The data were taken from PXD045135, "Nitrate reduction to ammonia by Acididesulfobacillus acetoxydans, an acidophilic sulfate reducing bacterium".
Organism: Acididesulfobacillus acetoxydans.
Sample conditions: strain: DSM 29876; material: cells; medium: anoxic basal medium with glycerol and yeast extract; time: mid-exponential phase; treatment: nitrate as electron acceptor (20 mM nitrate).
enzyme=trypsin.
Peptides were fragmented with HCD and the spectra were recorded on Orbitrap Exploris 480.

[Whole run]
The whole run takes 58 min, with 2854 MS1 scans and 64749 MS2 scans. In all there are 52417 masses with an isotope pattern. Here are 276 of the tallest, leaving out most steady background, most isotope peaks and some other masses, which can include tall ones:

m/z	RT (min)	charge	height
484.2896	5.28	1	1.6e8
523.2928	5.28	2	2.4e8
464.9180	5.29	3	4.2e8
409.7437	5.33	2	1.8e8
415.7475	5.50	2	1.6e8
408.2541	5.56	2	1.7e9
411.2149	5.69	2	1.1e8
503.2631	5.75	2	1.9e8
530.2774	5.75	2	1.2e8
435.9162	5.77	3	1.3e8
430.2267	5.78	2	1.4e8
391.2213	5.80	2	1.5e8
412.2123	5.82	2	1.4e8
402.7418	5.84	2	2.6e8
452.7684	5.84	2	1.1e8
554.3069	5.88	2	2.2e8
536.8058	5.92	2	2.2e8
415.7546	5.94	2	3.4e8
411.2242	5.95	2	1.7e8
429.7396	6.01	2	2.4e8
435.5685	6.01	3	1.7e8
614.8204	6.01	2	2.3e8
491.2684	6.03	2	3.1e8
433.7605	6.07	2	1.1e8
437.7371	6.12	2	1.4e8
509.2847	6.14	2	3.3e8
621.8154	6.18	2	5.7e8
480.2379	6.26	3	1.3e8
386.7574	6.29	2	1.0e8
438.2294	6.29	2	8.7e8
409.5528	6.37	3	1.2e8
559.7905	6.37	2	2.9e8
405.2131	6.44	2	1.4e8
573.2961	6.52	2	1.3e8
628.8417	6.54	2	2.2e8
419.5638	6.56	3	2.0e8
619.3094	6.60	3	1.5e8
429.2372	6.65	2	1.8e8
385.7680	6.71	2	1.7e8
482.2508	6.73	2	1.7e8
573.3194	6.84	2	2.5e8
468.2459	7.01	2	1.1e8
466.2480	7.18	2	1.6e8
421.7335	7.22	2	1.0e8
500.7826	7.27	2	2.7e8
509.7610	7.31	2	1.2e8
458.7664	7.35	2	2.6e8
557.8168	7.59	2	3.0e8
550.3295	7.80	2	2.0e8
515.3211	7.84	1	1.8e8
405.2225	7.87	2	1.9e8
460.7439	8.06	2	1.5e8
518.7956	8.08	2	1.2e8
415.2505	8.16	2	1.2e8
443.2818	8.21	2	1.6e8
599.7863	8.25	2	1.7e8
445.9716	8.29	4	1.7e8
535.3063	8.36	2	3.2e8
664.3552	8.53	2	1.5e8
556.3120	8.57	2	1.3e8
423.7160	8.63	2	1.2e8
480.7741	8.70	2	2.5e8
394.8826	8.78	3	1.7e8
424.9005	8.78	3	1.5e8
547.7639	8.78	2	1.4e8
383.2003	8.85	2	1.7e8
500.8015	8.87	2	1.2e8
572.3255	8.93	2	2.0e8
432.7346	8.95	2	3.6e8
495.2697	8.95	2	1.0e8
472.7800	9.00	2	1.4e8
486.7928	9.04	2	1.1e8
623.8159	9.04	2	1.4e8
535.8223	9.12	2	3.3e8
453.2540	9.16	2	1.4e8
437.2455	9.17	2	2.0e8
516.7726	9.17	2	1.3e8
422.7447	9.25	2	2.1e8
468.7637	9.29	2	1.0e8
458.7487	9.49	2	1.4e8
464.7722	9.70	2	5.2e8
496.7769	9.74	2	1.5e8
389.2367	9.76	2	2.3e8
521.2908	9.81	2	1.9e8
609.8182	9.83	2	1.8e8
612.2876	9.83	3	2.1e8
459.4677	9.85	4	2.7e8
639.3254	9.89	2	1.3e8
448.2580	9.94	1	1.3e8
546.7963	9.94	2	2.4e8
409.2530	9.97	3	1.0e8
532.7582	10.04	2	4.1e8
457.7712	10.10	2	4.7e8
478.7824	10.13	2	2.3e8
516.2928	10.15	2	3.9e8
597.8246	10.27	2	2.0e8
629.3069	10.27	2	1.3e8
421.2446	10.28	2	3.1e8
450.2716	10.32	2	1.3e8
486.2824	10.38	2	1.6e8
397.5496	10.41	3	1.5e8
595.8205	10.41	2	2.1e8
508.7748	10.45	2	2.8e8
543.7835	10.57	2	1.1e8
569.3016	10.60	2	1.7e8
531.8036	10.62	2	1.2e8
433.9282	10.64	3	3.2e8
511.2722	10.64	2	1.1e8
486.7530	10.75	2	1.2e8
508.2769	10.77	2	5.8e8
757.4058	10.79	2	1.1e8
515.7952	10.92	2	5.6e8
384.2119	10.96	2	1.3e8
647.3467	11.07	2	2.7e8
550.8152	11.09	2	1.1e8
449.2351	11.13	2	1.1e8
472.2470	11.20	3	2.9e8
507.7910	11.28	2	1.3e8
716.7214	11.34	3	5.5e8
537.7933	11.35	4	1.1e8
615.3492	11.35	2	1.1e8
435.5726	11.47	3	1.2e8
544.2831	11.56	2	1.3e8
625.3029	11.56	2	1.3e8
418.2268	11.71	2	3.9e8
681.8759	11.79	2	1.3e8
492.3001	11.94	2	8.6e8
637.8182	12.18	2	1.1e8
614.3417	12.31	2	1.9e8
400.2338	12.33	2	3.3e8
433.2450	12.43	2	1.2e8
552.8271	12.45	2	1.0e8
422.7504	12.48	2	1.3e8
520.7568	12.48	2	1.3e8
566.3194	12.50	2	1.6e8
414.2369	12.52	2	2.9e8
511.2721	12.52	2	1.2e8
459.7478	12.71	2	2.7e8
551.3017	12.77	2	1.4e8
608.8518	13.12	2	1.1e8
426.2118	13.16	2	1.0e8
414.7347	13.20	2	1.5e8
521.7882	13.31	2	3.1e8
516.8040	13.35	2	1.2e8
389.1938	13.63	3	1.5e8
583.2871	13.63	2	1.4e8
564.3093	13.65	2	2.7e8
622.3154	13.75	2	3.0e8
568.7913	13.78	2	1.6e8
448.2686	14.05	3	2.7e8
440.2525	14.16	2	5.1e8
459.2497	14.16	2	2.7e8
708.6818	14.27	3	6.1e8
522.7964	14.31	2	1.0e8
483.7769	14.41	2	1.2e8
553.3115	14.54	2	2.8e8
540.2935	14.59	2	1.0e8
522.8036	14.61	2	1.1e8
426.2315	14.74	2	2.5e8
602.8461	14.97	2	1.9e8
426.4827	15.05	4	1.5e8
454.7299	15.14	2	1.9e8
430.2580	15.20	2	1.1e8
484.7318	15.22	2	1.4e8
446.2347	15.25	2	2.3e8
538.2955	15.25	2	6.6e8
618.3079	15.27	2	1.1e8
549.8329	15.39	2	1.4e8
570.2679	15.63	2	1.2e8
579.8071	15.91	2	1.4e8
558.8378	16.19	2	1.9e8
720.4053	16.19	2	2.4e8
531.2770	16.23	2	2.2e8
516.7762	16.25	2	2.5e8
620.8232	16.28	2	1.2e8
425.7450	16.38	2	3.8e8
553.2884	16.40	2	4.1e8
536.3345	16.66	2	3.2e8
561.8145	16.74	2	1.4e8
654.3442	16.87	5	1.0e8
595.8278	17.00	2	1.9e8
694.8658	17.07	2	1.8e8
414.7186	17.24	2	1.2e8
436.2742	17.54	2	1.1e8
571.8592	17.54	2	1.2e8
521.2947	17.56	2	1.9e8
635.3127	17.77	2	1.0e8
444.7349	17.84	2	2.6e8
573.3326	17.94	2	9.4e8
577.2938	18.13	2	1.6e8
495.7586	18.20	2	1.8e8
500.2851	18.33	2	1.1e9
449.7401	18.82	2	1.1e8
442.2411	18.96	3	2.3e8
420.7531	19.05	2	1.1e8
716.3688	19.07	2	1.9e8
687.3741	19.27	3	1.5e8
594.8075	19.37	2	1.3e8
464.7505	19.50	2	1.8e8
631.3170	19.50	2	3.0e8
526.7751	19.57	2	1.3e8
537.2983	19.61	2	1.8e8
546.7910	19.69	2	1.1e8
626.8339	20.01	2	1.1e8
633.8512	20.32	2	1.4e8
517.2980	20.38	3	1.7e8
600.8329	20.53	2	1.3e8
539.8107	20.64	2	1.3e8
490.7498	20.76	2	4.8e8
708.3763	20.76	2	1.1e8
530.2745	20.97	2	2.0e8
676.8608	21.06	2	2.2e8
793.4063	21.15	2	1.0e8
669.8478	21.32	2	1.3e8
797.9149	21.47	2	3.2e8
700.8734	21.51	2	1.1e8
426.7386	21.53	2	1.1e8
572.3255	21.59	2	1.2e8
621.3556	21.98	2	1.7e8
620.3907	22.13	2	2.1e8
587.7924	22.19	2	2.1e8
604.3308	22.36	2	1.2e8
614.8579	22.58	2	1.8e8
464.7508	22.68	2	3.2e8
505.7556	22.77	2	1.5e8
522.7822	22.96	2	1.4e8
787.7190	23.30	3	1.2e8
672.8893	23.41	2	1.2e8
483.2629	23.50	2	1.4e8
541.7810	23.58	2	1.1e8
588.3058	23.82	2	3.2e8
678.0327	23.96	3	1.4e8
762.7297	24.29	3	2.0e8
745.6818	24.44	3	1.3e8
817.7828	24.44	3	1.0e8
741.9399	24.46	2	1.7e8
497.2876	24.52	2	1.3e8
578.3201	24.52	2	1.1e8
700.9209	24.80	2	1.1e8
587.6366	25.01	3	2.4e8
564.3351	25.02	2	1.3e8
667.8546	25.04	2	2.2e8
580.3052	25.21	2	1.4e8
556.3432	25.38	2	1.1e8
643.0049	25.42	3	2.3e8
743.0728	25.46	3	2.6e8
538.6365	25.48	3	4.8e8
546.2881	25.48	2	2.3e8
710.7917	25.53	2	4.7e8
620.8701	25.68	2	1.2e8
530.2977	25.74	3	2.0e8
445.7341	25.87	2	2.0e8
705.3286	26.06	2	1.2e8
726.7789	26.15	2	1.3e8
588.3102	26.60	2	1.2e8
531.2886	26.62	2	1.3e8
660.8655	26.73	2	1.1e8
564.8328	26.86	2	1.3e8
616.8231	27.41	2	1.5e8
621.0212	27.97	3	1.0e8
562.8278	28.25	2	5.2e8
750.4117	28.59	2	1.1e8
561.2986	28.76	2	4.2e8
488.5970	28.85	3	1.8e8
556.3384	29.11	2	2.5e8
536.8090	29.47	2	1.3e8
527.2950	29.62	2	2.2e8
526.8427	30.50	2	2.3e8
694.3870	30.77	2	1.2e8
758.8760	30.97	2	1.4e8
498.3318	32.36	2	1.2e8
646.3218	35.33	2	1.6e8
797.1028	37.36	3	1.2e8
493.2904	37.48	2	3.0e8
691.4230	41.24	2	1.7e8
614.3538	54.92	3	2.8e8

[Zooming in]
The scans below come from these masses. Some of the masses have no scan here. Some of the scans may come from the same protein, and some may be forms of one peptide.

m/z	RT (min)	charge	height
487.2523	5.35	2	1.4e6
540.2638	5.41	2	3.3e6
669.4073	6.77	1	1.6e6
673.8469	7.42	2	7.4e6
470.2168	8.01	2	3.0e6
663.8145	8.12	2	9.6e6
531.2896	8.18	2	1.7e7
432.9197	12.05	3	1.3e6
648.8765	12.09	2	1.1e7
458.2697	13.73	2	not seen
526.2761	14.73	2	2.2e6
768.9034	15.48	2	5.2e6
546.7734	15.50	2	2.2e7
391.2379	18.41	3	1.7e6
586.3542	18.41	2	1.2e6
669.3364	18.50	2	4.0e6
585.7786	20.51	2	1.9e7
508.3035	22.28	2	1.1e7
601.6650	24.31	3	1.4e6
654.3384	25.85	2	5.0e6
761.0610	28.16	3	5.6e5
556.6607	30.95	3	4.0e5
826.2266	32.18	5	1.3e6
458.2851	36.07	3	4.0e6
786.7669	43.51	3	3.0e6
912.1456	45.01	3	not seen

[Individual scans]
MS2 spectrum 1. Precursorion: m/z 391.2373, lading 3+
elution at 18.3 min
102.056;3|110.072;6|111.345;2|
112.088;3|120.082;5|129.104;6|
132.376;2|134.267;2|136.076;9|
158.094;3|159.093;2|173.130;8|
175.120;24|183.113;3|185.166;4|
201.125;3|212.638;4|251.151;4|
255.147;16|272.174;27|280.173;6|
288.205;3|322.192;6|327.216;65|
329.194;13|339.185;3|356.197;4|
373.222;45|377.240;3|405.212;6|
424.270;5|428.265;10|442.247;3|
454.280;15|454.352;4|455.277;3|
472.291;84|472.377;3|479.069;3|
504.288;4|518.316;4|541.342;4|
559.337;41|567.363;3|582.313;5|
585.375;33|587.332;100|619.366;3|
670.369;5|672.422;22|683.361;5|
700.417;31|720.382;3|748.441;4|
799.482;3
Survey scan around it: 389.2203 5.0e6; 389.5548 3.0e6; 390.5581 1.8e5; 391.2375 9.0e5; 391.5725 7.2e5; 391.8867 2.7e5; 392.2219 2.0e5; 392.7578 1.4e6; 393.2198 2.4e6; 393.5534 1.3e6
Peptide call: RLGPYLVTPR
How sure: firm
Assignments: y1 at 175.12 | y2 at 272.17 | y3 at 373.22 | y4 at 472.29 | y5 at 585.38 | y6 at 748.44 | b3 at 327.22 | b4 at 424.27 | b4(2+) at 212.64 | b5 at 587.33 | b6 at 700.42 | b7 at 799.48 | y1-17 at 158.09 | y2-17 at 255.15 | y3-17 at 356.20 | y4-18 at 454.28 | y5-18 at 567.36 | a5 at 559.34 | a6 at 672.42 | internal VT-28 at 173.13 | internal VT-18 at 183.11 | internal VT at 201.13 | imm(R-17) at 112.09 | imm(Y) at 136.08

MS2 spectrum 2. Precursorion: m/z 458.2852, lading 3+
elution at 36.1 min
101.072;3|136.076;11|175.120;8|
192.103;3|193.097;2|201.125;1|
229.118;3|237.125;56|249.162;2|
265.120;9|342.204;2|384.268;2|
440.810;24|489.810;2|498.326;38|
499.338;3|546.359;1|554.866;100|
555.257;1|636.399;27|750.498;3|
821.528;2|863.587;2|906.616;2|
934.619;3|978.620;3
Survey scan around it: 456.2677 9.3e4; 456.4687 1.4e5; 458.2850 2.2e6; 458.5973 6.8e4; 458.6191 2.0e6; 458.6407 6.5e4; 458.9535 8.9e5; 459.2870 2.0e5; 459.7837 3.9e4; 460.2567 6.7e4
Peptide call: TYIDLIRPLLR
How sure: firm
Assignments: y1 at 175.12 | y6(2+) at 384.27 | y7(2+) at 440.81 | y8(2+) at 498.33 | y9(2+) at 554.87 | y10(2+) at 636.40 | b2 at 265.12 | y6-17 at 750.50 | y7-17 at 863.59 | y8-17 at 978.62 | y8-17(2+) at 489.81 | y9-17(2+) at 546.36 | a2 at 237.13 | internal ID-28 at 201.13 | internal ID at 229.12 | internal IDL at 342.20 | imm(Y) at 136.08

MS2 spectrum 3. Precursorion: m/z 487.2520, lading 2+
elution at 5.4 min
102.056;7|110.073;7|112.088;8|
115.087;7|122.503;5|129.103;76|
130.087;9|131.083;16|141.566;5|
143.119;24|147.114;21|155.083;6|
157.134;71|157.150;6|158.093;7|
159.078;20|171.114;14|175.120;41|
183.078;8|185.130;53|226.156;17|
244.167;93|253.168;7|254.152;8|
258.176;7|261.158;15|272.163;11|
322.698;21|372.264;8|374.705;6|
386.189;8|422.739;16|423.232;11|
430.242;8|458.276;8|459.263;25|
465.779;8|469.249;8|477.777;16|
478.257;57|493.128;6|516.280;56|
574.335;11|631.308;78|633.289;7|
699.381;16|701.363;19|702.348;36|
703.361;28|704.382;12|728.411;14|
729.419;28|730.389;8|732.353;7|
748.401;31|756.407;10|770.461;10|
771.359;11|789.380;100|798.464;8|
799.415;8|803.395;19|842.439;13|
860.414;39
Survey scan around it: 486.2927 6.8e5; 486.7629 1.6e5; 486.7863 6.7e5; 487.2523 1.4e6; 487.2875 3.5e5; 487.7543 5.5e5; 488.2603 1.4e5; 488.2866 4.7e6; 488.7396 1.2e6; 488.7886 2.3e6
Peptide call: LASAN(+0.98)GPTGGK
How sure: firm
Assignments: y1 at 147.11 | y3 at 261.16 | y5 at 459.26 | y6 at 516.28 | y7 at 631.31 | y8 at 702.35 | y9 at 789.38 | y10 at 860.41 | b2 at 185.13 | b3 at 272.16 | y1-18 at 129.10 | y1-17 at 130.09 | y9-18 at 771.36 | y9-18(2+) at 386.19 | b3-18 at 254.15 | a2 at 157.13 | a3 at 244.17 | prec-18(2+) at 478.26 | internal AS-28 at 131.08 | internal GP at 155.08 | internal AS at 159.08

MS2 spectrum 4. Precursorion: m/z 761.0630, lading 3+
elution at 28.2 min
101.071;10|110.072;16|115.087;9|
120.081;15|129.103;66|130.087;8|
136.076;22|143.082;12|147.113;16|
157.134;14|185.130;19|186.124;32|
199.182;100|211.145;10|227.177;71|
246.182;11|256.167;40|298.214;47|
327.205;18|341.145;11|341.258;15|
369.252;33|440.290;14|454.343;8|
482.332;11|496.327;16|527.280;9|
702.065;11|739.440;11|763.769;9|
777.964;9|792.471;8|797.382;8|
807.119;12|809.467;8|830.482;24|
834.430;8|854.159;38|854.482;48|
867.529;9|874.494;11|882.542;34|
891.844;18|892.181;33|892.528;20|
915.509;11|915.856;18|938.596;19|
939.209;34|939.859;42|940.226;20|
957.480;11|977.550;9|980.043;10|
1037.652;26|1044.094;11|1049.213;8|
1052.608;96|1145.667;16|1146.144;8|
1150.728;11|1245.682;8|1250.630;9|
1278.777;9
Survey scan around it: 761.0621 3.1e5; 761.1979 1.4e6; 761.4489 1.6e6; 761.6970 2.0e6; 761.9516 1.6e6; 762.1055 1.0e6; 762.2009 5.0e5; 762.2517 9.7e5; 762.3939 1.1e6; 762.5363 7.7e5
Peptide call: AMGKHEDFYTKVADDITLVK
How sure: tentative
Assignments: y1 at 147.11 | y2 at 246.18 | y8 at 874.49 | b14(2+) at 797.38 | y1-18 at 129.10 | y1-17 at 130.09 | imm(H) at 110.07 | imm(F) at 120.08 | imm(Y) at 136.08
Apparently also in the isolation window: LLAALAAEGKPQDPLFQQIVAKKDHLVK [z=4] - b2 at 227.18 | b3 at 298.21 | b4 at 369.25 | b5 at 482.33 | y4 at 496.33 | y9 at 1037.65 | y10 at 1150.73

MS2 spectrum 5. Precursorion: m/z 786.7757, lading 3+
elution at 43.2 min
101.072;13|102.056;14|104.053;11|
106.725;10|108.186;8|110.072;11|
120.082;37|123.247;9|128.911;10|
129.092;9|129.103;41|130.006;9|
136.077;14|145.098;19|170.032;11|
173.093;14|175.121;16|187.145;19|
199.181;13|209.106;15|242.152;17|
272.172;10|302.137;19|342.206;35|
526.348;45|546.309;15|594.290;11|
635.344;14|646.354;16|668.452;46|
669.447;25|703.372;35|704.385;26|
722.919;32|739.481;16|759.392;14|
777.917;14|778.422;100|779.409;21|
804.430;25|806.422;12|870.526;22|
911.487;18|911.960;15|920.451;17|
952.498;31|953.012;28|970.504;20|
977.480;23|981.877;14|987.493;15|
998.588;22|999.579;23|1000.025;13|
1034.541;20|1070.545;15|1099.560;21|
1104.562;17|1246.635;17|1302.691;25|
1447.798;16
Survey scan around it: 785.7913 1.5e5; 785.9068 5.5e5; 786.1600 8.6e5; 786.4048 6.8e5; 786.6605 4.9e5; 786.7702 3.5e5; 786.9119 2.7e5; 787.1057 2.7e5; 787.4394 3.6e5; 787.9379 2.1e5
Peptide call: AHPSPLNGPDLFIQMAPIVALR as its M+1 isotope
How sure: good
Assignments: y1 at 175.12 | y6 at 668.45 | y7 at 739.48 | y8 at 870.53 | y9 at 998.59 | b2 at 209.11 | b11 at 1099.56 | b12 at 1246.64 | b19(2+) at 1000.03 | imm(Q) at 101.07 | imm(M) at 104.05 | imm(H) at 110.07 | imm(F) at 120.08

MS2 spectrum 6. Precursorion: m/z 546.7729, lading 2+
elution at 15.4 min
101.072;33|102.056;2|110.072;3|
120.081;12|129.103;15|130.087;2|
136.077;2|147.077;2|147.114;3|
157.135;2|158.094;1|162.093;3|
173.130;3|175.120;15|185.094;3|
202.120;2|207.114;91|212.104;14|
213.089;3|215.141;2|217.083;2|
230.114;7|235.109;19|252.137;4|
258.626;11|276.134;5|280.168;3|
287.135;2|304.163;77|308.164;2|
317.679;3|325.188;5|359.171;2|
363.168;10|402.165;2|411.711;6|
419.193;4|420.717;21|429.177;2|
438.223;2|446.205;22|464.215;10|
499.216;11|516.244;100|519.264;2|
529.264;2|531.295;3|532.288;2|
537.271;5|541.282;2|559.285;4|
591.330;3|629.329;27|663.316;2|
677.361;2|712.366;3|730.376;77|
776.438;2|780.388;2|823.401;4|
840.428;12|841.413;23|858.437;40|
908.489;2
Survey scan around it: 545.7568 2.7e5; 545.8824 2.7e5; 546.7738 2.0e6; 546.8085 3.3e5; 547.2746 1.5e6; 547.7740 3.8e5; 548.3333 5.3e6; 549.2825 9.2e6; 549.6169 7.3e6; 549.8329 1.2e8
Peptide call: SFQTIPDER
How sure: firm
Assignments: y1 at 175.12 | y2 at 304.16 | y3 at 419.19 | y4 at 516.24 | y4(2+) at 258.63 | y5 at 629.33 | y6 at 730.38 | y7 at 858.44 | b2 at 235.11 | b3 at 363.17 | b4 at 464.22 | y1-17 at 158.09 | y2-17 at 287.14 | y3-17 at 402.17 | y4-17 at 499.22 | y6-18 at 712.37 | y7-18 at 840.43 | y7-17 at 841.41 | y7-18(2+) at 420.72 | b4-18 at 446.21 | b5-18 at 559.29 | a2 at 207.11 | internal PD-28 at 185.09 | internal QT-28 at 202.12 | internal QT-18 at 212.10 | internal PD at 213.09 | internal TI at 215.14 | internal QT at 230.11 | internal FQ at 276.13 | imm(Q) at 101.07 | imm(E) at 102.06 | imm(F) at 120.08

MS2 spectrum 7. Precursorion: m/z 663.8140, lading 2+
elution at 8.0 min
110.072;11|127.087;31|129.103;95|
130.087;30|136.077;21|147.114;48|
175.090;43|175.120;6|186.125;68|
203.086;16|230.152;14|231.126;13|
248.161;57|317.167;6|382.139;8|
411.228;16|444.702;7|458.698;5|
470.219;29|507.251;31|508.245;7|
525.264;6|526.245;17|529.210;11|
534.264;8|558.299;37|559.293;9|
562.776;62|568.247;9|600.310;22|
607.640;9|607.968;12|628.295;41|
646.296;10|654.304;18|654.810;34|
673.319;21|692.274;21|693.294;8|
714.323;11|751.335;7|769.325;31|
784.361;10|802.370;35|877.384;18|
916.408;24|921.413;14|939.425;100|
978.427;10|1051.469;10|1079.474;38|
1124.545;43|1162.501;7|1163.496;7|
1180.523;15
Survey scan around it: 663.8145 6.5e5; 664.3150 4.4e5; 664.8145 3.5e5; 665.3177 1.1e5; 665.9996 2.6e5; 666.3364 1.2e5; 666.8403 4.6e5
Peptide call: AMGKHEDFYTK
How sure: firm
Assignments: y1 at 147.11 | y2 at 248.16 | y3 at 411.23 | y4 at 558.30 | y5 at 673.32 | y6 at 802.37 | y7 at 939.43 | y7(2+) at 470.22 | y8(2+) at 534.26 | y9 at 1124.55 | y9(2+) at 562.78 | y10(2+) at 628.30 | b2 at 203.09 | b5 at 525.26 | b6 at 654.30 | b7 at 769.33 | b8 at 916.41 | b8(2+) at 458.70 | b9 at 1079.47 | b10 at 1180.52 | y1-18 at 129.10 | y1-17 at 130.09 | y2-18 at 230.15 | y6-18 at 784.36 | y7-18 at 921.41 | b5-18 at 507.25 | b5-17 at 508.25 | b7-18 at 751.34 | b10-18 at 1162.50 | b10-17 at 1163.50 | a2 at 175.09 | a9 at 1051.47 | prec-18(2+) at 654.81 | internal GK at 186.13 | internal MGK at 317.17 | internal HED at 382.14 | internal HEDF at 529.21 | imm(H) at 110.07 | imm(Y) at 136.08

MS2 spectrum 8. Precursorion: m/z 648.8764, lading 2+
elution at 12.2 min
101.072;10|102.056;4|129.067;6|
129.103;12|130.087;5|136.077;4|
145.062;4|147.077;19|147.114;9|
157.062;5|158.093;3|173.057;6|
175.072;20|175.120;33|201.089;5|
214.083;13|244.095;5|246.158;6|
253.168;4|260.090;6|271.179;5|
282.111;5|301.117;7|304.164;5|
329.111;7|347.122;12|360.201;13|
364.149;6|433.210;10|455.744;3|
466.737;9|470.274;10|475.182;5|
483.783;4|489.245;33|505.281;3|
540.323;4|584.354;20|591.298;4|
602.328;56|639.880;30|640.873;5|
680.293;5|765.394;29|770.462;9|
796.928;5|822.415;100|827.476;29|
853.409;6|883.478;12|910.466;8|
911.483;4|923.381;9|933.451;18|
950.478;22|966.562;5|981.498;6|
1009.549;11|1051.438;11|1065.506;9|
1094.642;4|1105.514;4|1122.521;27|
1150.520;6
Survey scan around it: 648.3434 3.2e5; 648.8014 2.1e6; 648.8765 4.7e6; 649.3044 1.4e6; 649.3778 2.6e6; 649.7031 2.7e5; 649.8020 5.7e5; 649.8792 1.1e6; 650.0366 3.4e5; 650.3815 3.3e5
Peptide call: EALRGPGSAAVIR
How sure: firm
Assignments: y1 at 175.12 | y8 at 770.46 | y9 at 827.48 | y12(2+) at 584.35 | b2 at 201.09 | b4 at 470.27 | b10 at 910.47 | b10(2+) at 455.74 | b11 at 1009.55 | b11(2+) at 505.28 | y1-17 at 158.09 | y2-17 at 271.18 | y10-17 at 966.56 | y10-17(2+) at 483.78 | y11-17(2+) at 540.32 | b6-17(2+) at 304.16 | b9-17 at 822.42 | a1 at 102.06 | prec-18(2+) at 639.88
Apparently also in the isolation window: SSGDQGYLENAR [z=2] - b2 at 175.07 | y2 at 246.16 | b4 at 347.12 | y3 at 360.20 | b5 at 475.18 | y4 at 489.25 | y5 at 602.33 | y6 at 765.39 | y8 at 950.48 | b10 at 1051.44 | y9 at 1065.51 | y10 at 1122.52

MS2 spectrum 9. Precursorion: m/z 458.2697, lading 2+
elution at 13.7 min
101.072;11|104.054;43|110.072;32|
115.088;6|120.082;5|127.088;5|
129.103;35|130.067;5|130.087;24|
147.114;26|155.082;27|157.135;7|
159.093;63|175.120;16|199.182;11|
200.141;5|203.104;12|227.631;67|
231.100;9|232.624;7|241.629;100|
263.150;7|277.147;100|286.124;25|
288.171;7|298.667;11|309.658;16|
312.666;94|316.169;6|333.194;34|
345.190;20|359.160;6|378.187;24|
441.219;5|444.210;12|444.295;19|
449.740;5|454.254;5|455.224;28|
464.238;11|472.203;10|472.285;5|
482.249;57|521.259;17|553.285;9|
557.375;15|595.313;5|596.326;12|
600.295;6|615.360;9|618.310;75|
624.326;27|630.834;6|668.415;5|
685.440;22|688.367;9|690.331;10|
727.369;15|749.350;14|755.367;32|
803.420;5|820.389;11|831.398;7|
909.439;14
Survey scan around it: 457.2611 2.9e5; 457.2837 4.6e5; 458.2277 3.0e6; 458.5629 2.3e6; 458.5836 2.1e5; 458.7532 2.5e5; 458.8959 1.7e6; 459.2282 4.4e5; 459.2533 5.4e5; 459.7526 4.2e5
Peptide call: TEQIGVIR
How sure: good
Assignments: y1 at 175.12 | y4 at 444.30 | y5 at 557.38 | y6 at 685.44 | b2 at 231.10 | b3 at 359.16 | y6-17 at 668.42 | b4-17 at 455.22 | a2 at 203.10 | imm(Q) at 101.07
Apparently also in the isolation window: RTSHAAMPGMWK [z=3] - y1 at 147.11 | y2 at 333.19 | b3 at 345.19 | y3 at 464.24 | b4 at 482.25 | y4 at 521.26 | b5 at 553.29 | y5 at 618.31 | b6 at 624.33 | y6 at 749.35 | b7 at 755.37 | y7 at 820.39 | b9 at 909.44

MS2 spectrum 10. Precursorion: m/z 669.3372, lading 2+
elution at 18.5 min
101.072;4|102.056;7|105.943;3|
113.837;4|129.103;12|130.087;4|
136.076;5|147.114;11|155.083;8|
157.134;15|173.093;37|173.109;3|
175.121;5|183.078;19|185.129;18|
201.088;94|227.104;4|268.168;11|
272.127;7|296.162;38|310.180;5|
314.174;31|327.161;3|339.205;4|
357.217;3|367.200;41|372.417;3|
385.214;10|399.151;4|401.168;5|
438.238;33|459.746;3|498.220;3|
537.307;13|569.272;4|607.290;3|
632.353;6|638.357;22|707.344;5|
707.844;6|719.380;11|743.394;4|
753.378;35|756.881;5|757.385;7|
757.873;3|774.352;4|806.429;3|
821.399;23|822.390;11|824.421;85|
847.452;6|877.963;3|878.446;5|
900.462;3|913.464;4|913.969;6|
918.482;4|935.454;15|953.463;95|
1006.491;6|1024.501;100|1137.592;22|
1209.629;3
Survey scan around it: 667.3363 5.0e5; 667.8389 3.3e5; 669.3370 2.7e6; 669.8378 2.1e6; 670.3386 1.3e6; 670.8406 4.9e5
Peptide call: EALAEADTVAGYK
How sure: firm
Assignments: y1 at 147.11 | y2 at 310.18 | y3 at 367.20 | y4 at 438.24 | y5 at 537.31 | y6 at 638.36 | y7 at 753.38 | y8 at 824.42 | y9 at 953.46 | y10 at 1024.50 | y11 at 1137.59 | b2 at 201.09 | b3 at 314.17 | b4 at 385.21 | y1-18 at 129.10 | y1-17 at 130.09 | y9-18 at 935.45 | y10-18 at 1006.49 | b2-18 at 183.08 | b3-18 at 296.16 | a1 at 102.06 | a2 at 173.09 | a4 at 357.22 | internal AL-28 at 157.13 | internal AL at 185.13 | internal AEA at 272.13 | imm(Y) at 136.08

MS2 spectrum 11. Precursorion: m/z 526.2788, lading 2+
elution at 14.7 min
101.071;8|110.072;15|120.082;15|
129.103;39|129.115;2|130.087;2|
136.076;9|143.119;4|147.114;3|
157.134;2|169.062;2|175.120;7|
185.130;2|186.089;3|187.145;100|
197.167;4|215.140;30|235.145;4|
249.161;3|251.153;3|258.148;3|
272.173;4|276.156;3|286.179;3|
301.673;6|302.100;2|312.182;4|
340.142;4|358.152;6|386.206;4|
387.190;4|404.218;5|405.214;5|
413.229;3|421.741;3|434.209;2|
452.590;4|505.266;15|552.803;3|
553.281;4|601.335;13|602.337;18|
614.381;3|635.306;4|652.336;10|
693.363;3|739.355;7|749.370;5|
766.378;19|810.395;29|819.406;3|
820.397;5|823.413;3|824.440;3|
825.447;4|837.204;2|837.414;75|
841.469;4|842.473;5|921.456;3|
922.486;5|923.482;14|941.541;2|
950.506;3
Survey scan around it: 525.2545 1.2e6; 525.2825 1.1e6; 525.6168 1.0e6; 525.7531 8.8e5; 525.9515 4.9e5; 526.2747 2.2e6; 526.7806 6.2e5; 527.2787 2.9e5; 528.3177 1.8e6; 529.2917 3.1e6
Peptide call: TLANFTQEK
How sure: firm
Assignments: y1 at 147.11 | y2 at 276.16 | y3 at 404.22 | y4 at 505.27 | y5 at 652.34 | y6 at 766.38 | y7 at 837.41 | y8 at 950.51 | b2 at 215.14 | b3 at 286.18 | y1-18 at 129.10 | y1-17 at 130.09 | y2-18 at 258.15 | y3-18 at 386.21 | y3-17 at 387.19 | y5-17 at 635.31 | y7-18 at 819.41 | y7-17 at 820.40 | a2 at 187.15 | internal LA-28 at 157.13 | internal LA at 185.13 | internal AN at 186.09 | internal ANFT at 434.21 | imm(Q) at 101.07 | imm(F) at 120.08
Apparently also in the isolation window: KIAWQYSR [z=2] - y1 at 175.12 | y4 at 553.28 | y5 at 739.36 | y6 at 810.40 | y7 at 923.48

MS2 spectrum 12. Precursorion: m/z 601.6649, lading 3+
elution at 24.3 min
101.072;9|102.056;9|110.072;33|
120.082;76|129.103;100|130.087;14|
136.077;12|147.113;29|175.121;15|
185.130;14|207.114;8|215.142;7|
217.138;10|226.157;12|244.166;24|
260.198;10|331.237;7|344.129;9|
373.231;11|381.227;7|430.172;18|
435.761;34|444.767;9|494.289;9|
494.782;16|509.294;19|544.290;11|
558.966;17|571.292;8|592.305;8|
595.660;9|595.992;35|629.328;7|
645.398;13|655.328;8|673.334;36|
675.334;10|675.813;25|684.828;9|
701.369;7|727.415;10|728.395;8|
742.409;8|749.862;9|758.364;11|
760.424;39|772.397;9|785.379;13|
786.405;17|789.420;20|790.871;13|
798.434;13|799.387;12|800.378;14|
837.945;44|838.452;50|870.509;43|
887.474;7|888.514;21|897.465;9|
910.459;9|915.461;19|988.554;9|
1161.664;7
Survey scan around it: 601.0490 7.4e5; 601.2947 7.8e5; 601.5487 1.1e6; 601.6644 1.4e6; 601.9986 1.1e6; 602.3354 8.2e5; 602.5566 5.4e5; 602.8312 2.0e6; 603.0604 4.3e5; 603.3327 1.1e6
Peptide call: KPMDVASSVKDATAAALK
How sure: firm
Assignments: y1 at 147.11 | y2 at 260.20 | y3 at 331.24 | y7 at 645.40 | y8 at 760.42 | y9 at 888.51 | y9(2+) at 444.77 | y12 at 1161.66 | y16(2+) at 789.42 | y17(2+) at 837.95 | y17(3+) at 558.97 | b2 at 226.16 | b5 at 571.29 | b9 at 915.46 | b14(2+) at 701.37 | b16(2+) at 772.40 | y1-18 at 129.10 | y1-17 at 130.09 | y8-18 at 742.41 | y9-18 at 870.51 | y9-18(2+) at 435.76 | b9-18 at 897.47 | a9 at 887.47 | prec-18(3+) at 595.66 | prec-17(3+) at 595.99 | internal PMD at 344.13 | y17(2+)+i at 838.45

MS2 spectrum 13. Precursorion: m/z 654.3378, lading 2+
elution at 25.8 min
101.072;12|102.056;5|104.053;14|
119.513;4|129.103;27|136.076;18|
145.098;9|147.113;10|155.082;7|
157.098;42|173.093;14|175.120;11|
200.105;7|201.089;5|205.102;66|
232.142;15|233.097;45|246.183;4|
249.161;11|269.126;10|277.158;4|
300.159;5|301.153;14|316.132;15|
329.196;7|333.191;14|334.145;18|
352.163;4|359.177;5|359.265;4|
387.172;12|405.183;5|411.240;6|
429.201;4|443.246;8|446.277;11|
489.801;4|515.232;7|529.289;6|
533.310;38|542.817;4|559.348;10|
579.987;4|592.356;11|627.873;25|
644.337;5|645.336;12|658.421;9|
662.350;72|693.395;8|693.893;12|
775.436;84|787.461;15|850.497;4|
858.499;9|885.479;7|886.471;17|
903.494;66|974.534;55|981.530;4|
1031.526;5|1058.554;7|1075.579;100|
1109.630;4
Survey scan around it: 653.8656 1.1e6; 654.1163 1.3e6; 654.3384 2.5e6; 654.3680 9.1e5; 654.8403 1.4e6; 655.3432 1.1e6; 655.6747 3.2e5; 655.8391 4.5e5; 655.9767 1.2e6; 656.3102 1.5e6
Peptide call: TMTAQLESLTGR
How sure: firm
Assignments: y1 at 175.12 | y2 at 232.14 | y3 at 333.19 | y4 at 446.28 | y5 at 533.31 | y6 at 662.35 | y7 at 775.44 | y8 at 903.49 | y9 at 974.53 | y10 at 1075.58 | b2 at 233.10 | b3 at 334.15 | b4 at 405.18 | y6-18 at 644.34 | y8-18 at 885.48 | y8-17 at 886.47 | y8-18(2+) at 443.25 | y10-17 at 1058.55 | y10-18(2+) at 529.29 | b3-18 at 316.13 | b4-18 at 387.17 | b5-18 at 515.23 | a2 at 205.10 | prec-18(2+) at 645.34 | internal TA-28 at 145.10 | internal TA-18 at 155.08 | internal TA at 173.09 | internal AQ at 200.11 | internal TAQ at 301.15 | imm(Q) at 101.07 | imm(E) at 102.06 | imm(M) at 104.05
Apparently also in the isolation window: YLKGQGRPLAVAMPGNTAEVAEIVK [z=4] - y1 at 147.11 | y2 at 246.18 | b2 at 277.16 | y3 at 359.27 | y5 at 559.35 | y6 at 658.42 | y7 at 787.46 | y8 at 858.50

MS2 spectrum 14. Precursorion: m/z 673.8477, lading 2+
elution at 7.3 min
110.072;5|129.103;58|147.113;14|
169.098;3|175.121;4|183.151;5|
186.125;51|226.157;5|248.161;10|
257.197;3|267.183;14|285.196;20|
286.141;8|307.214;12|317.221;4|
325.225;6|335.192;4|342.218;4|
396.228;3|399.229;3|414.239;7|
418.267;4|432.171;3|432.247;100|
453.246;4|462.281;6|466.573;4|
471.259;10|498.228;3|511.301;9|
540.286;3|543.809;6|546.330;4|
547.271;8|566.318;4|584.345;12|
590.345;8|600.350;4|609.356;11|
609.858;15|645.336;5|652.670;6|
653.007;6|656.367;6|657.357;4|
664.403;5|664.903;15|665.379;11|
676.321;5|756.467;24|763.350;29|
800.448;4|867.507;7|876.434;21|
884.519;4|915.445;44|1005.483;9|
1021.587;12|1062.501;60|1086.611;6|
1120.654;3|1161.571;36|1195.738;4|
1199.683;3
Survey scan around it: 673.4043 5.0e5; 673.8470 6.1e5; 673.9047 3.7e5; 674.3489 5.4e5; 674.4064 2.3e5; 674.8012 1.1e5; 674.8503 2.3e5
Peptide call: GKVGEISEDPSTK
How sure: firm
Assignments: y1 at 147.11 | y2 at 248.16 | y3 at 335.19 | y4 at 432.25 | y5 at 547.27 | y6 at 676.32 | y7 at 763.35 | y8 at 876.43 | y9 at 1005.48 | y10 at 1062.50 | y11 at 1161.57 | y12(2+) at 645.34 | b2 at 186.13 | b3 at 285.20 | b4 at 342.22 | b5 at 471.26 | b6 at 584.35 | b9 at 915.45 | y1-18 at 129.10 | y4-18 at 414.24 | b2-17 at 169.10 | b3-18 at 267.18 | b5-18 at 453.25 | a3 at 257.20 | internal VGE at 286.14 | internal VGEI at 399.23

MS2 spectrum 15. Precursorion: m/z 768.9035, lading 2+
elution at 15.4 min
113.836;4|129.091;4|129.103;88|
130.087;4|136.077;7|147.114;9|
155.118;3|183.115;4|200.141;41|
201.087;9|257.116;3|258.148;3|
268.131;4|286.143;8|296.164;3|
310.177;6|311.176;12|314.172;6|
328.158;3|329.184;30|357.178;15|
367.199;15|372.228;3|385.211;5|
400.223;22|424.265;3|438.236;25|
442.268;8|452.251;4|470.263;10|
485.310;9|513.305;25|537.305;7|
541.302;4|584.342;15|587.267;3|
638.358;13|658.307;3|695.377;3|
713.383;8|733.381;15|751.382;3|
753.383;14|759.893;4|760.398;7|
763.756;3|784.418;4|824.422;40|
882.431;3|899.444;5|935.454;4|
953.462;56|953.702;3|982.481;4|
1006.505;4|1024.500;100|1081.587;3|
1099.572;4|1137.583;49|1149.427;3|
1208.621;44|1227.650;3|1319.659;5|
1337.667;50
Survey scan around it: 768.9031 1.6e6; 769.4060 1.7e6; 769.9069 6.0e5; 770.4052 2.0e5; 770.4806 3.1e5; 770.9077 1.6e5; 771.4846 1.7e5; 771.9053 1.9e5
Against scan 10, this peptide measures about 199.13 Da heavier. The peaks in common include scan 10's y4, y5, y6, y7, y8, y9, y10 and y11. Shifted by that mass: scan 10's b2 to 400.22 (b4 here), b3 to 513.31 (b5 here), b4 to 584.34 (b6 here).
Peptide call: AKEALAEADTVAGYK
How sure: firm
Assignments: y1 at 147.11 | y2 at 310.18 | y3 at 367.20 | y4 at 438.24 | y5 at 537.31 | y6 at 638.36 | y7 at 753.38 | y8 at 824.42 | y9 at 953.46 | y10 at 1024.50 | y11 at 1137.58 | y12 at 1208.62 | y13 at 1337.67 | y14(2+) at 733.38 | b2 at 200.14 | b3 at 329.18 | b4 at 400.22 | b5 at 513.31 | b6 at 584.34 | b7 at 713.38 | b8 at 784.42 | b9 at 899.44 | b11 at 1099.57 | y1-18 at 129.10 | y1-17 at 130.09 | y9-18 at 935.45 | y13-18 at 1319.66 | b2-17 at 183.12 | b3-18 at 311.18 | b7-18 at 695.38 | b9-17 at 882.43 | b10-18 at 982.48 | a4 at 372.23 | a5 at 485.31 | prec-18(2+) at 759.89 | prec-17(2+) at 760.40 | internal EA at 201.09 | internal KE at 258.15 | internal EAL-18 at 296.16 | internal EAL at 314.17 | internal EALA at 385.21 | internal KEAL at 442.27 | imm(Y) at 136.08

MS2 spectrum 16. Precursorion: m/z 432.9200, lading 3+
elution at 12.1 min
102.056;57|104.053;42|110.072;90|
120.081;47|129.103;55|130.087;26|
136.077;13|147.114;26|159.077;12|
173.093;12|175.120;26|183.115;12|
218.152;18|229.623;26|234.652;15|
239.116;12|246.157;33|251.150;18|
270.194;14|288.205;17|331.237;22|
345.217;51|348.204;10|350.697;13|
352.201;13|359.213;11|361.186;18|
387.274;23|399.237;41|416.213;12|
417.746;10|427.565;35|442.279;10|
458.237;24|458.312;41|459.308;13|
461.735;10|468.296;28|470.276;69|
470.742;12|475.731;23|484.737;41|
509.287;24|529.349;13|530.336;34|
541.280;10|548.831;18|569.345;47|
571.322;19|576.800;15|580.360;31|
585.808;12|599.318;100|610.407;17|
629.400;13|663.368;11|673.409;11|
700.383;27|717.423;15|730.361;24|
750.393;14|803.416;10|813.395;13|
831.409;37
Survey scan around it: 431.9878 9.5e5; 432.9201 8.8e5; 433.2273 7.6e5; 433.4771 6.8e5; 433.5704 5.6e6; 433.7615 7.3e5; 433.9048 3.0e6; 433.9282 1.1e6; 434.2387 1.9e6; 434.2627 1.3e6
Peptide call: EALRGPGSAAVIR
How sure: firm
Assignments: y1 at 175.12 | y2 at 288.21 | y3 at 387.27 | y4 at 458.31 | y5 at 529.35 | y7 at 673.41 | y11(2+) at 548.83 | b4 at 470.28 | b5-18 at 509.29 | b7-18 at 663.37 | b8-18 at 750.39 | a1 at 102.06 | a2 at 173.09 | a4 at 442.28
Apparently also in the isolation window: RLEAEMTHLAK [z=3] - y1 at 147.11 | y2 at 218.15 | b2 at 270.19 | y3 at 331.24 | b3 at 399.24 | y4 at 468.30 | y5 at 569.35 | b5 at 599.32 | y6 at 700.38 | b6 at 730.36 | b7 at 831.41

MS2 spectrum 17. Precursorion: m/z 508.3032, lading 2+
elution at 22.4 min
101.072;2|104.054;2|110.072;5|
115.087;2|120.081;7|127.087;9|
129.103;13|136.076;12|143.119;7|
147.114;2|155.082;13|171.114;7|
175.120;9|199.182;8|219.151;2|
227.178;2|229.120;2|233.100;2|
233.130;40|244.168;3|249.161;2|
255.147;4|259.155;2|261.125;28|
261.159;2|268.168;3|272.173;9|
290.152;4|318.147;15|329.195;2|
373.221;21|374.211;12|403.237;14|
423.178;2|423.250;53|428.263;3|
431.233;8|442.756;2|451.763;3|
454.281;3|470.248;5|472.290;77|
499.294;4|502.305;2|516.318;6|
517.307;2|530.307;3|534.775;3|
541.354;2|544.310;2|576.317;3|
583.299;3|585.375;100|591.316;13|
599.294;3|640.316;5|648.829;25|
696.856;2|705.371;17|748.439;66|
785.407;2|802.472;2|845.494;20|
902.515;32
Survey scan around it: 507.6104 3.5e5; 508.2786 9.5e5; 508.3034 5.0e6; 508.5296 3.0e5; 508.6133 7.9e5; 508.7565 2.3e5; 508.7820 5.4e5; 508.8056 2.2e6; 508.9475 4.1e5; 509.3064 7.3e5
Relative to scan 1, the neutral mass is about 156.10 Da lighter. Shared peaks include scan 1's y1, y2, y3, y4, y5 and y6. Shifted by that mass: scan 1's b3 to 171.11 (b2 here), b4 to 268.17 (b3 here), b5 to 431.23 (b4 here), b6 to 544.31 (b5 here).
Peptide call: LGPYLVTPR
How sure: firm
Assignments: y1 at 175.12 | y2 at 272.17 | y3 at 373.22 | y4 at 472.29 | y5 at 585.38 | y6 at 748.44 | y7 at 845.49 | y7(2+) at 423.25 | y8 at 902.52 | y8(2+) at 451.76 | b2 at 171.11 | b3 at 268.17 | b4 at 431.23 | b5 at 544.31 | y2-17 at 255.15 | y4-18 at 454.28 | y8-18(2+) at 442.76 | a2 at 143.12 | a4 at 403.24 | a5 at 516.32 | prec-18(2+) at 499.29 | internal GP-28 at 127.09 | internal GP at 155.08 | internal PY-28 at 233.13 | internal PY at 261.13 | internal GPY at 318.15 | internal PYL at 374.21 | imm(Y) at 136.08

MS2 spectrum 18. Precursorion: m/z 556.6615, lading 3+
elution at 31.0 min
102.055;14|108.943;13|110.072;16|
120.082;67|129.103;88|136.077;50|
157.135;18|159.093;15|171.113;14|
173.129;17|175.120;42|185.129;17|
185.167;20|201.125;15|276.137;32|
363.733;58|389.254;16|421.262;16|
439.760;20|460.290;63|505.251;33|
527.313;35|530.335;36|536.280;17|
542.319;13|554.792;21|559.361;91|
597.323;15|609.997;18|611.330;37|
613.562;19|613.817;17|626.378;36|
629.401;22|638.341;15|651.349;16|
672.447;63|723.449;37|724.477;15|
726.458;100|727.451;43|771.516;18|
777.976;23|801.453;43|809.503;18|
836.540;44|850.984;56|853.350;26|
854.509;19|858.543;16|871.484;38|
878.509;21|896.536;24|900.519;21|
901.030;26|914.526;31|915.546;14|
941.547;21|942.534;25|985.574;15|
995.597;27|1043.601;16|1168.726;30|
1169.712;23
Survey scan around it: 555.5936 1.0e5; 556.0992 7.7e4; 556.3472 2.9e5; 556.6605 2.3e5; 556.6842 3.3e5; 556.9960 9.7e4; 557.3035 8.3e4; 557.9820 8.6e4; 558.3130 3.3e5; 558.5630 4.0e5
Peptide call: RLAWVTSGAPVELLR
How sure: firm
Assignments: y1 at 175.12 | y4 at 530.34 | y5 at 629.40 | y6 at 726.46 | y6(2+) at 363.73 | y8 at 854.51 | y9 at 941.55 | b4 at 527.31 | b5 at 626.38 | b8 at 871.48 | b9 at 942.53 | a9 at 914.53 | imm(E) at 102.06 | imm(W) at 159.09
Apparently also in the isolation window: LSGLKPNVSVLVATIR [z=3] - b2 at 201.13 | y3 at 389.25 | y4 at 460.29 | y5 at 559.36 | y6 at 672.45 | y7 at 771.52 | y8 at 858.54 | b10 at 995.60

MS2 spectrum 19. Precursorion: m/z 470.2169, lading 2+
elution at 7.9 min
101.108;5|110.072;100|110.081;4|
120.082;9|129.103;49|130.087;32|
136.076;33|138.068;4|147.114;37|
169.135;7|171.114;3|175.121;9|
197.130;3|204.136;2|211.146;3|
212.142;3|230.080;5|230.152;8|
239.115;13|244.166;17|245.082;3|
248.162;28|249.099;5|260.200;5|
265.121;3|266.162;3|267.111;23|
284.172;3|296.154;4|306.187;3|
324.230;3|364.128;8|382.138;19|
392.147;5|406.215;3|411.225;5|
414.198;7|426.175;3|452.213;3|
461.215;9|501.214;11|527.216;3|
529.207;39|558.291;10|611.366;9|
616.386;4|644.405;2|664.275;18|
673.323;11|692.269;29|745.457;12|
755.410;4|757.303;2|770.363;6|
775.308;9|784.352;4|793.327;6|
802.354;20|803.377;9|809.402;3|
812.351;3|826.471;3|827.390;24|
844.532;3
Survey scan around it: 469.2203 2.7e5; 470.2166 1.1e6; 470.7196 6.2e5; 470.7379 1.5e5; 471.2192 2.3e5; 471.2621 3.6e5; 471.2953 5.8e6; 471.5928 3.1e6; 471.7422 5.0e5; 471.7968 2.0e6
Against scan 7, the neutral mass is about 387.19 Da lighter. The peaks in common include scan 7's y1, y2, y3, y4 and y5. Shifted by that mass: scan 7's b6 to 267.11 (b2 here), b7 to 382.14 (b3 here), b8 to 529.21 (b4 here), b9 to 692.27 (b5 here), b10 to 793.33 (b6 here).
Peptide call: HEDFYTK
How sure: firm
Assignments: y1 at 147.11 | y2 at 248.16 | y3 at 411.23 | y4 at 558.29 | y5 at 673.32 | b2 at 267.11 | b3 at 382.14 | b4 at 529.21 | b5 at 692.27 | b6 at 793.33 | y1-18 at 129.10 | y1-17 at 130.09 | y2-18 at 230.15 | y6-18 at 784.35 | b2-18 at 249.10 | b3-18 at 364.13 | b6-18 at 775.31 | a2 at 239.12 | a4 at 501.21 | a5 at 664.28 | prec-18(2+) at 461.22 | internal YT at 265.12 | internal EDF at 392.15 | internal DFYT at 527.22 | imm(K) at 101.11 | imm(H) at 110.07 | imm(F) at 120.08 | imm(Y) at 136.08

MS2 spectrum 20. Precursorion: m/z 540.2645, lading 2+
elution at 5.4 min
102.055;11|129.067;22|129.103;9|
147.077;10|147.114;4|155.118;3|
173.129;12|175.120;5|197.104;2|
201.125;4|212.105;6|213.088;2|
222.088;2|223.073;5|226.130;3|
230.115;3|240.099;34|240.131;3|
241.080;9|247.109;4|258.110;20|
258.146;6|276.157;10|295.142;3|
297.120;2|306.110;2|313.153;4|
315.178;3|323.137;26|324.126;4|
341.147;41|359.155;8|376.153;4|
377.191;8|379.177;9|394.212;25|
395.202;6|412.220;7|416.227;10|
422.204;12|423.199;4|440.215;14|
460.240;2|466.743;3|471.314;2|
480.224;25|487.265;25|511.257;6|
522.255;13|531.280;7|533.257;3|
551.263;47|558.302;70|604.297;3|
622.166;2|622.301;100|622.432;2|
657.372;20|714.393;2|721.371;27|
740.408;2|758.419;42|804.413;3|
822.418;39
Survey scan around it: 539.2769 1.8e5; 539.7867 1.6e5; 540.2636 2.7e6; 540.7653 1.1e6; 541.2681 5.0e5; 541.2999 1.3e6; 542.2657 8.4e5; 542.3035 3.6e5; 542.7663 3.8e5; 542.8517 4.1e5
Peptide call: EQTVAATGM(+15.99)R
How sure: firm
Assignments: y1 at 175.12 | y3 at 379.18 | y4 at 480.22 | y5 at 551.26 | y6 at 622.30 | y7 at 721.37 | y8 at 822.42 | b2 at 258.11 | b3 at 359.16 | y3-64 at 315.18 | y4-64 at 416.23 | y5-64 at 487.27 | y5-18 at 533.26 | y6-64 at 558.30 | y6-18 at 604.30 | y7-64 at 657.37 | y8-64 at 758.42 | y8-18 at 804.41 | y9-18(2+) at 466.74 | b2-18 at 240.10 | b2-17 at 241.08 | b3-18 at 341.15 | b4-18 at 440.22 | b5-18 at 511.26 | a1 at 102.06 | a2 at 230.12 | internal TV-28 at 173.13 | internal TV at 201.13

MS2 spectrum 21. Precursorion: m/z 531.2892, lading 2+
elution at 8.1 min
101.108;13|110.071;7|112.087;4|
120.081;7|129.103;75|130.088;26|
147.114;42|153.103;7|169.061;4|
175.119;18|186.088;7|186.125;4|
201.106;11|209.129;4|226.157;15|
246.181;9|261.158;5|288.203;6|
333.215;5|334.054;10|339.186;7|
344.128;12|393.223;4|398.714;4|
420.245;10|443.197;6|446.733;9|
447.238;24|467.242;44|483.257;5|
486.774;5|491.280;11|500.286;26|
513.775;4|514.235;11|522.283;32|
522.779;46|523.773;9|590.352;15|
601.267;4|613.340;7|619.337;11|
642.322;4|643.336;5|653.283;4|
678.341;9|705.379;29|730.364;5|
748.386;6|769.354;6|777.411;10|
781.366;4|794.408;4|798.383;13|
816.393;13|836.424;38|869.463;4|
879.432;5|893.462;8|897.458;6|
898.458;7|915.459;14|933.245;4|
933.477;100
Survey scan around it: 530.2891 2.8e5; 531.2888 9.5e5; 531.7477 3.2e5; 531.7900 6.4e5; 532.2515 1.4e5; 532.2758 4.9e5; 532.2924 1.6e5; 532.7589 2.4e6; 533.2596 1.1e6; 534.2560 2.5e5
Compared with scan 12, this peptide measures about 741.41 Da lighter. Shared peaks include that scan's b2, b9 and y1. Moved by the same mass, divided by the ion's charge: scan 12's y12 to 420.25 (y4 here), y17(2+) to 467.24 (y9(2+) here).
Peptide call: KPMDVASSVK
How sure: firm
Assignments: y1 at 147.11 | y2 at 246.18 | y3 at 333.22 | y4 at 420.25 | y5 at 491.28 | y6 at 590.35 | y7 at 705.38 | y8 at 836.42 | y9 at 933.48 | y9(2+) at 467.24 | b2 at 226.16 | b6 at 642.32 | b8 at 816.39 | b9 at 915.46 | y1-18 at 129.10 | y1-17 at 130.09 | b2-17 at 209.13 | b3-18 at 339.19 | b8-18 at 798.38 | b9-18 at 897.46 | a1 at 101.11 | prec-18(2+) at 522.28 | prec-17(2+) at 522.78 | internal PMD at 344.13 | internal PMDV at 443.20 | internal PMDVA at 514.24 | internal PMDVAS at 601.27 | b9-18+i at 898.46

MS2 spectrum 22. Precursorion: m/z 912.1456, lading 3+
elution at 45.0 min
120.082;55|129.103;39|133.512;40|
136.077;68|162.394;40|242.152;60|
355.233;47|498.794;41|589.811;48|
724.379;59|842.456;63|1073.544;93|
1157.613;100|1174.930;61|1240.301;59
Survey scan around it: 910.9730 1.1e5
Peptide call: unknown

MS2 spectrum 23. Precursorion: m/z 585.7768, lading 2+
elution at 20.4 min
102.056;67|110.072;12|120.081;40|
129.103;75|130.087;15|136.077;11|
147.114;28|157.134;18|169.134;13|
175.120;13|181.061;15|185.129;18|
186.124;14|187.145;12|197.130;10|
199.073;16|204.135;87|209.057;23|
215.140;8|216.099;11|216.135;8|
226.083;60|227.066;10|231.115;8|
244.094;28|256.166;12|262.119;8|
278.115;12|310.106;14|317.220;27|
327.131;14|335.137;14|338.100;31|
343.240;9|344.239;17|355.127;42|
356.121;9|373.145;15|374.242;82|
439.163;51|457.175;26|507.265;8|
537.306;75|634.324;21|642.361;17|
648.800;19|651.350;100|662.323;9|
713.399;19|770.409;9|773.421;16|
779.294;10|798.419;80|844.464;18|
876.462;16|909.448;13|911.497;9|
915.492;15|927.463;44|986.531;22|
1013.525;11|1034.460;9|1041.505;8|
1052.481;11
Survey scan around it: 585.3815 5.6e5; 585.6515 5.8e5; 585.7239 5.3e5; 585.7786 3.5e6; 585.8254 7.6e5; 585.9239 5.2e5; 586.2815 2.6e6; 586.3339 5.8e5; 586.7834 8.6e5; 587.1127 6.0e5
Peptide call: ENEFNYGLGK
How sure: firm
Assignments: y1 at 147.11 | y2 at 204.14 | y3 at 317.22 | y4 at 374.24 | y5 at 537.31 | y6 at 651.35 | y7 at 798.42 | y8 at 927.46 | y9 at 1041.51 | b2 at 244.09 | y1-18 at 129.10 | y1-17 at 130.09 | y2-18 at 186.12 | y6-17 at 634.32 | y8-18 at 909.45 | b2-18 at 226.08 | b2-17 at 227.07 | b3-18 at 355.13 | a1 at 102.06 | a2 at 216.10 | internal FN at 262.12 | internal NY at 278.12 | internal NYG at 335.14 | imm(F) at 120.08 | imm(Y) at 136.08
Apparently also in the isolation window: LTGALADVHYAPTPTAR [z=3] - y1 at 175.12 | b2 at 215.14 | y6 at 642.36 | y7 at 713.40 | y8 at 876.46 | y9 at 1013.53

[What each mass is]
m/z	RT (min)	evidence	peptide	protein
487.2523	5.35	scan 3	LASAN(+0.98)GPTGGK	CoB--CoM heterodisulfide reductase iron-sulfur subunit A 2 (A0A8S0XUX4)
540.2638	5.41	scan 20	EQTVAATGM(+15.99)R	Cobalt-precorrin-3B C(17)-methyltransferase (A0A8S0XC25)
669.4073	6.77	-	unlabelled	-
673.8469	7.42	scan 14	GKVGEISEDPSTK	CoB--CoM heterodisulfide reductase iron-sulfur subunit A 2 (A0A8S0XUX4)
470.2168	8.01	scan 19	HEDFYTK	CoB--CoM heterodisulfide reductase iron-sulfur subunit A 2 (A0A8S0XUX4)
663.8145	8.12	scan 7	AMGKHEDFYTK	CoB--CoM heterodisulfide reductase iron-sulfur subunit A 2 (A0A8S0XUX4)
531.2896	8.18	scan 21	KPMDVASSVK	CoB--CoM heterodisulfide reductase iron-sulfur subunit A 2 (A0A8S0XUX4)
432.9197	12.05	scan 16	EALRGPGSAAVIR	Cobalt-precorrin-3B C(17)-methyltransferase (A0A8S0XC25)
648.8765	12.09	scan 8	EALRGPGSAAVIR	Cobalt-precorrin-3B C(17)-methyltransferase (A0A8S0XC25)
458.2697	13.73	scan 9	TEQIGVIR	Cobalt-precorrin-3B C(17)-methyltransferase (A0A8S0XC25)
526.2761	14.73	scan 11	TLANFTQEK	Cobalt-precorrin-3B C(17)-methyltransferase (A0A8S0XC25)
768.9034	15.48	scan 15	AKEALAEADTVAGYK	Cobalt-precorrin-3B C(17)-methyltransferase (A0A8S0XC25)
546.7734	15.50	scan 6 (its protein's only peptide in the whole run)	SFQTIPDER	ABC-2 family transporter protein (A0A8S0XAL4) (rests on one peptide)
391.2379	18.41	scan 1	RLGPYLVTPR	Cobalt-precorrin-3B C(17)-methyltransferase (A0A8S0XC25)
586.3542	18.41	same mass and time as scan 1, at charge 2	RLGPYLVTPR	Cobalt-precorrin-3B C(17)-methyltransferase (A0A8S0XC25)
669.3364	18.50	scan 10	EALAEADTVAGYK	Cobalt-precorrin-3B C(17)-methyltransferase (A0A8S0XC25)
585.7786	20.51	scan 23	ENEFNYGLGK	CoB--CoM heterodisulfide reductase iron-sulfur subunit A 2 (A0A8S0XUX4)
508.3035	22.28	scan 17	LGPYLVTPR	Cobalt-precorrin-3B C(17)-methyltransferase (A0A8S0XC25)
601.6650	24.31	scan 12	KPMDVASSVKDATAAALK	CoB--CoM heterodisulfide reductase iron-sulfur subunit A 2 (A0A8S0XUX4)
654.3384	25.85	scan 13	TMTAQLESLTGR	Benzoyl-CoA reductase subunit B (A0A8S0VWT2)
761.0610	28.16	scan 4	AMGKHEDFYTKVADDITLVK (uncertain)	CoB--CoM heterodisulfide reductase iron-sulfur subunit A 2 (A0A8S0XUX4), if the peptide is right
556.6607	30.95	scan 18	RLAWVTSGAPVELLR	Benzoyl-CoA reductase subunit B (A0A8S0VWT2)
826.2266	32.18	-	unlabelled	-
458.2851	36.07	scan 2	TYIDLIRPLLR	Cobalt-precorrin-3B C(17)-methyltransferase (A0A8S0XC25)
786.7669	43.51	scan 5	AHPSPLNGPDLFIQMAPIVALR as its M+1 isotope	Benzoyl-CoA reductase subunit B (A0A8S0VWT2)
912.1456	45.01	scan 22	unlabelled	-

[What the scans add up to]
- Scans 1, 2, 8, 9, 10, 11, 15, 16, 17 and 20: 9 peptides of Cobalt-precorrin-3B C(17)-methyltransferase (DEACI_2577, A0A8S0XC25). These scans cover residues 5-40, 154-161, 179-200 and 216-225 of its 229 residues.
- Scans 3, 7, 12, 14, 19, 21 and 23: 7 peptides of CoB--CoM heterodisulfide reductase iron-sulfur subunit A 2 (DEACI_0456, A0A8S0XUX4). These scans cover residues 120-129, 219-229, 292-302, 312-324 and 390-407 of its 419 residues. Scan 4 may belong here too.
- Scans 5, 13 and 18: 3 peptides of Benzoyl-CoA reductase subunit B (DEACI_1856, A0A8S0VWT2). These scans cover residues 40-54, 171-182 and 212-233 of its 409 residues.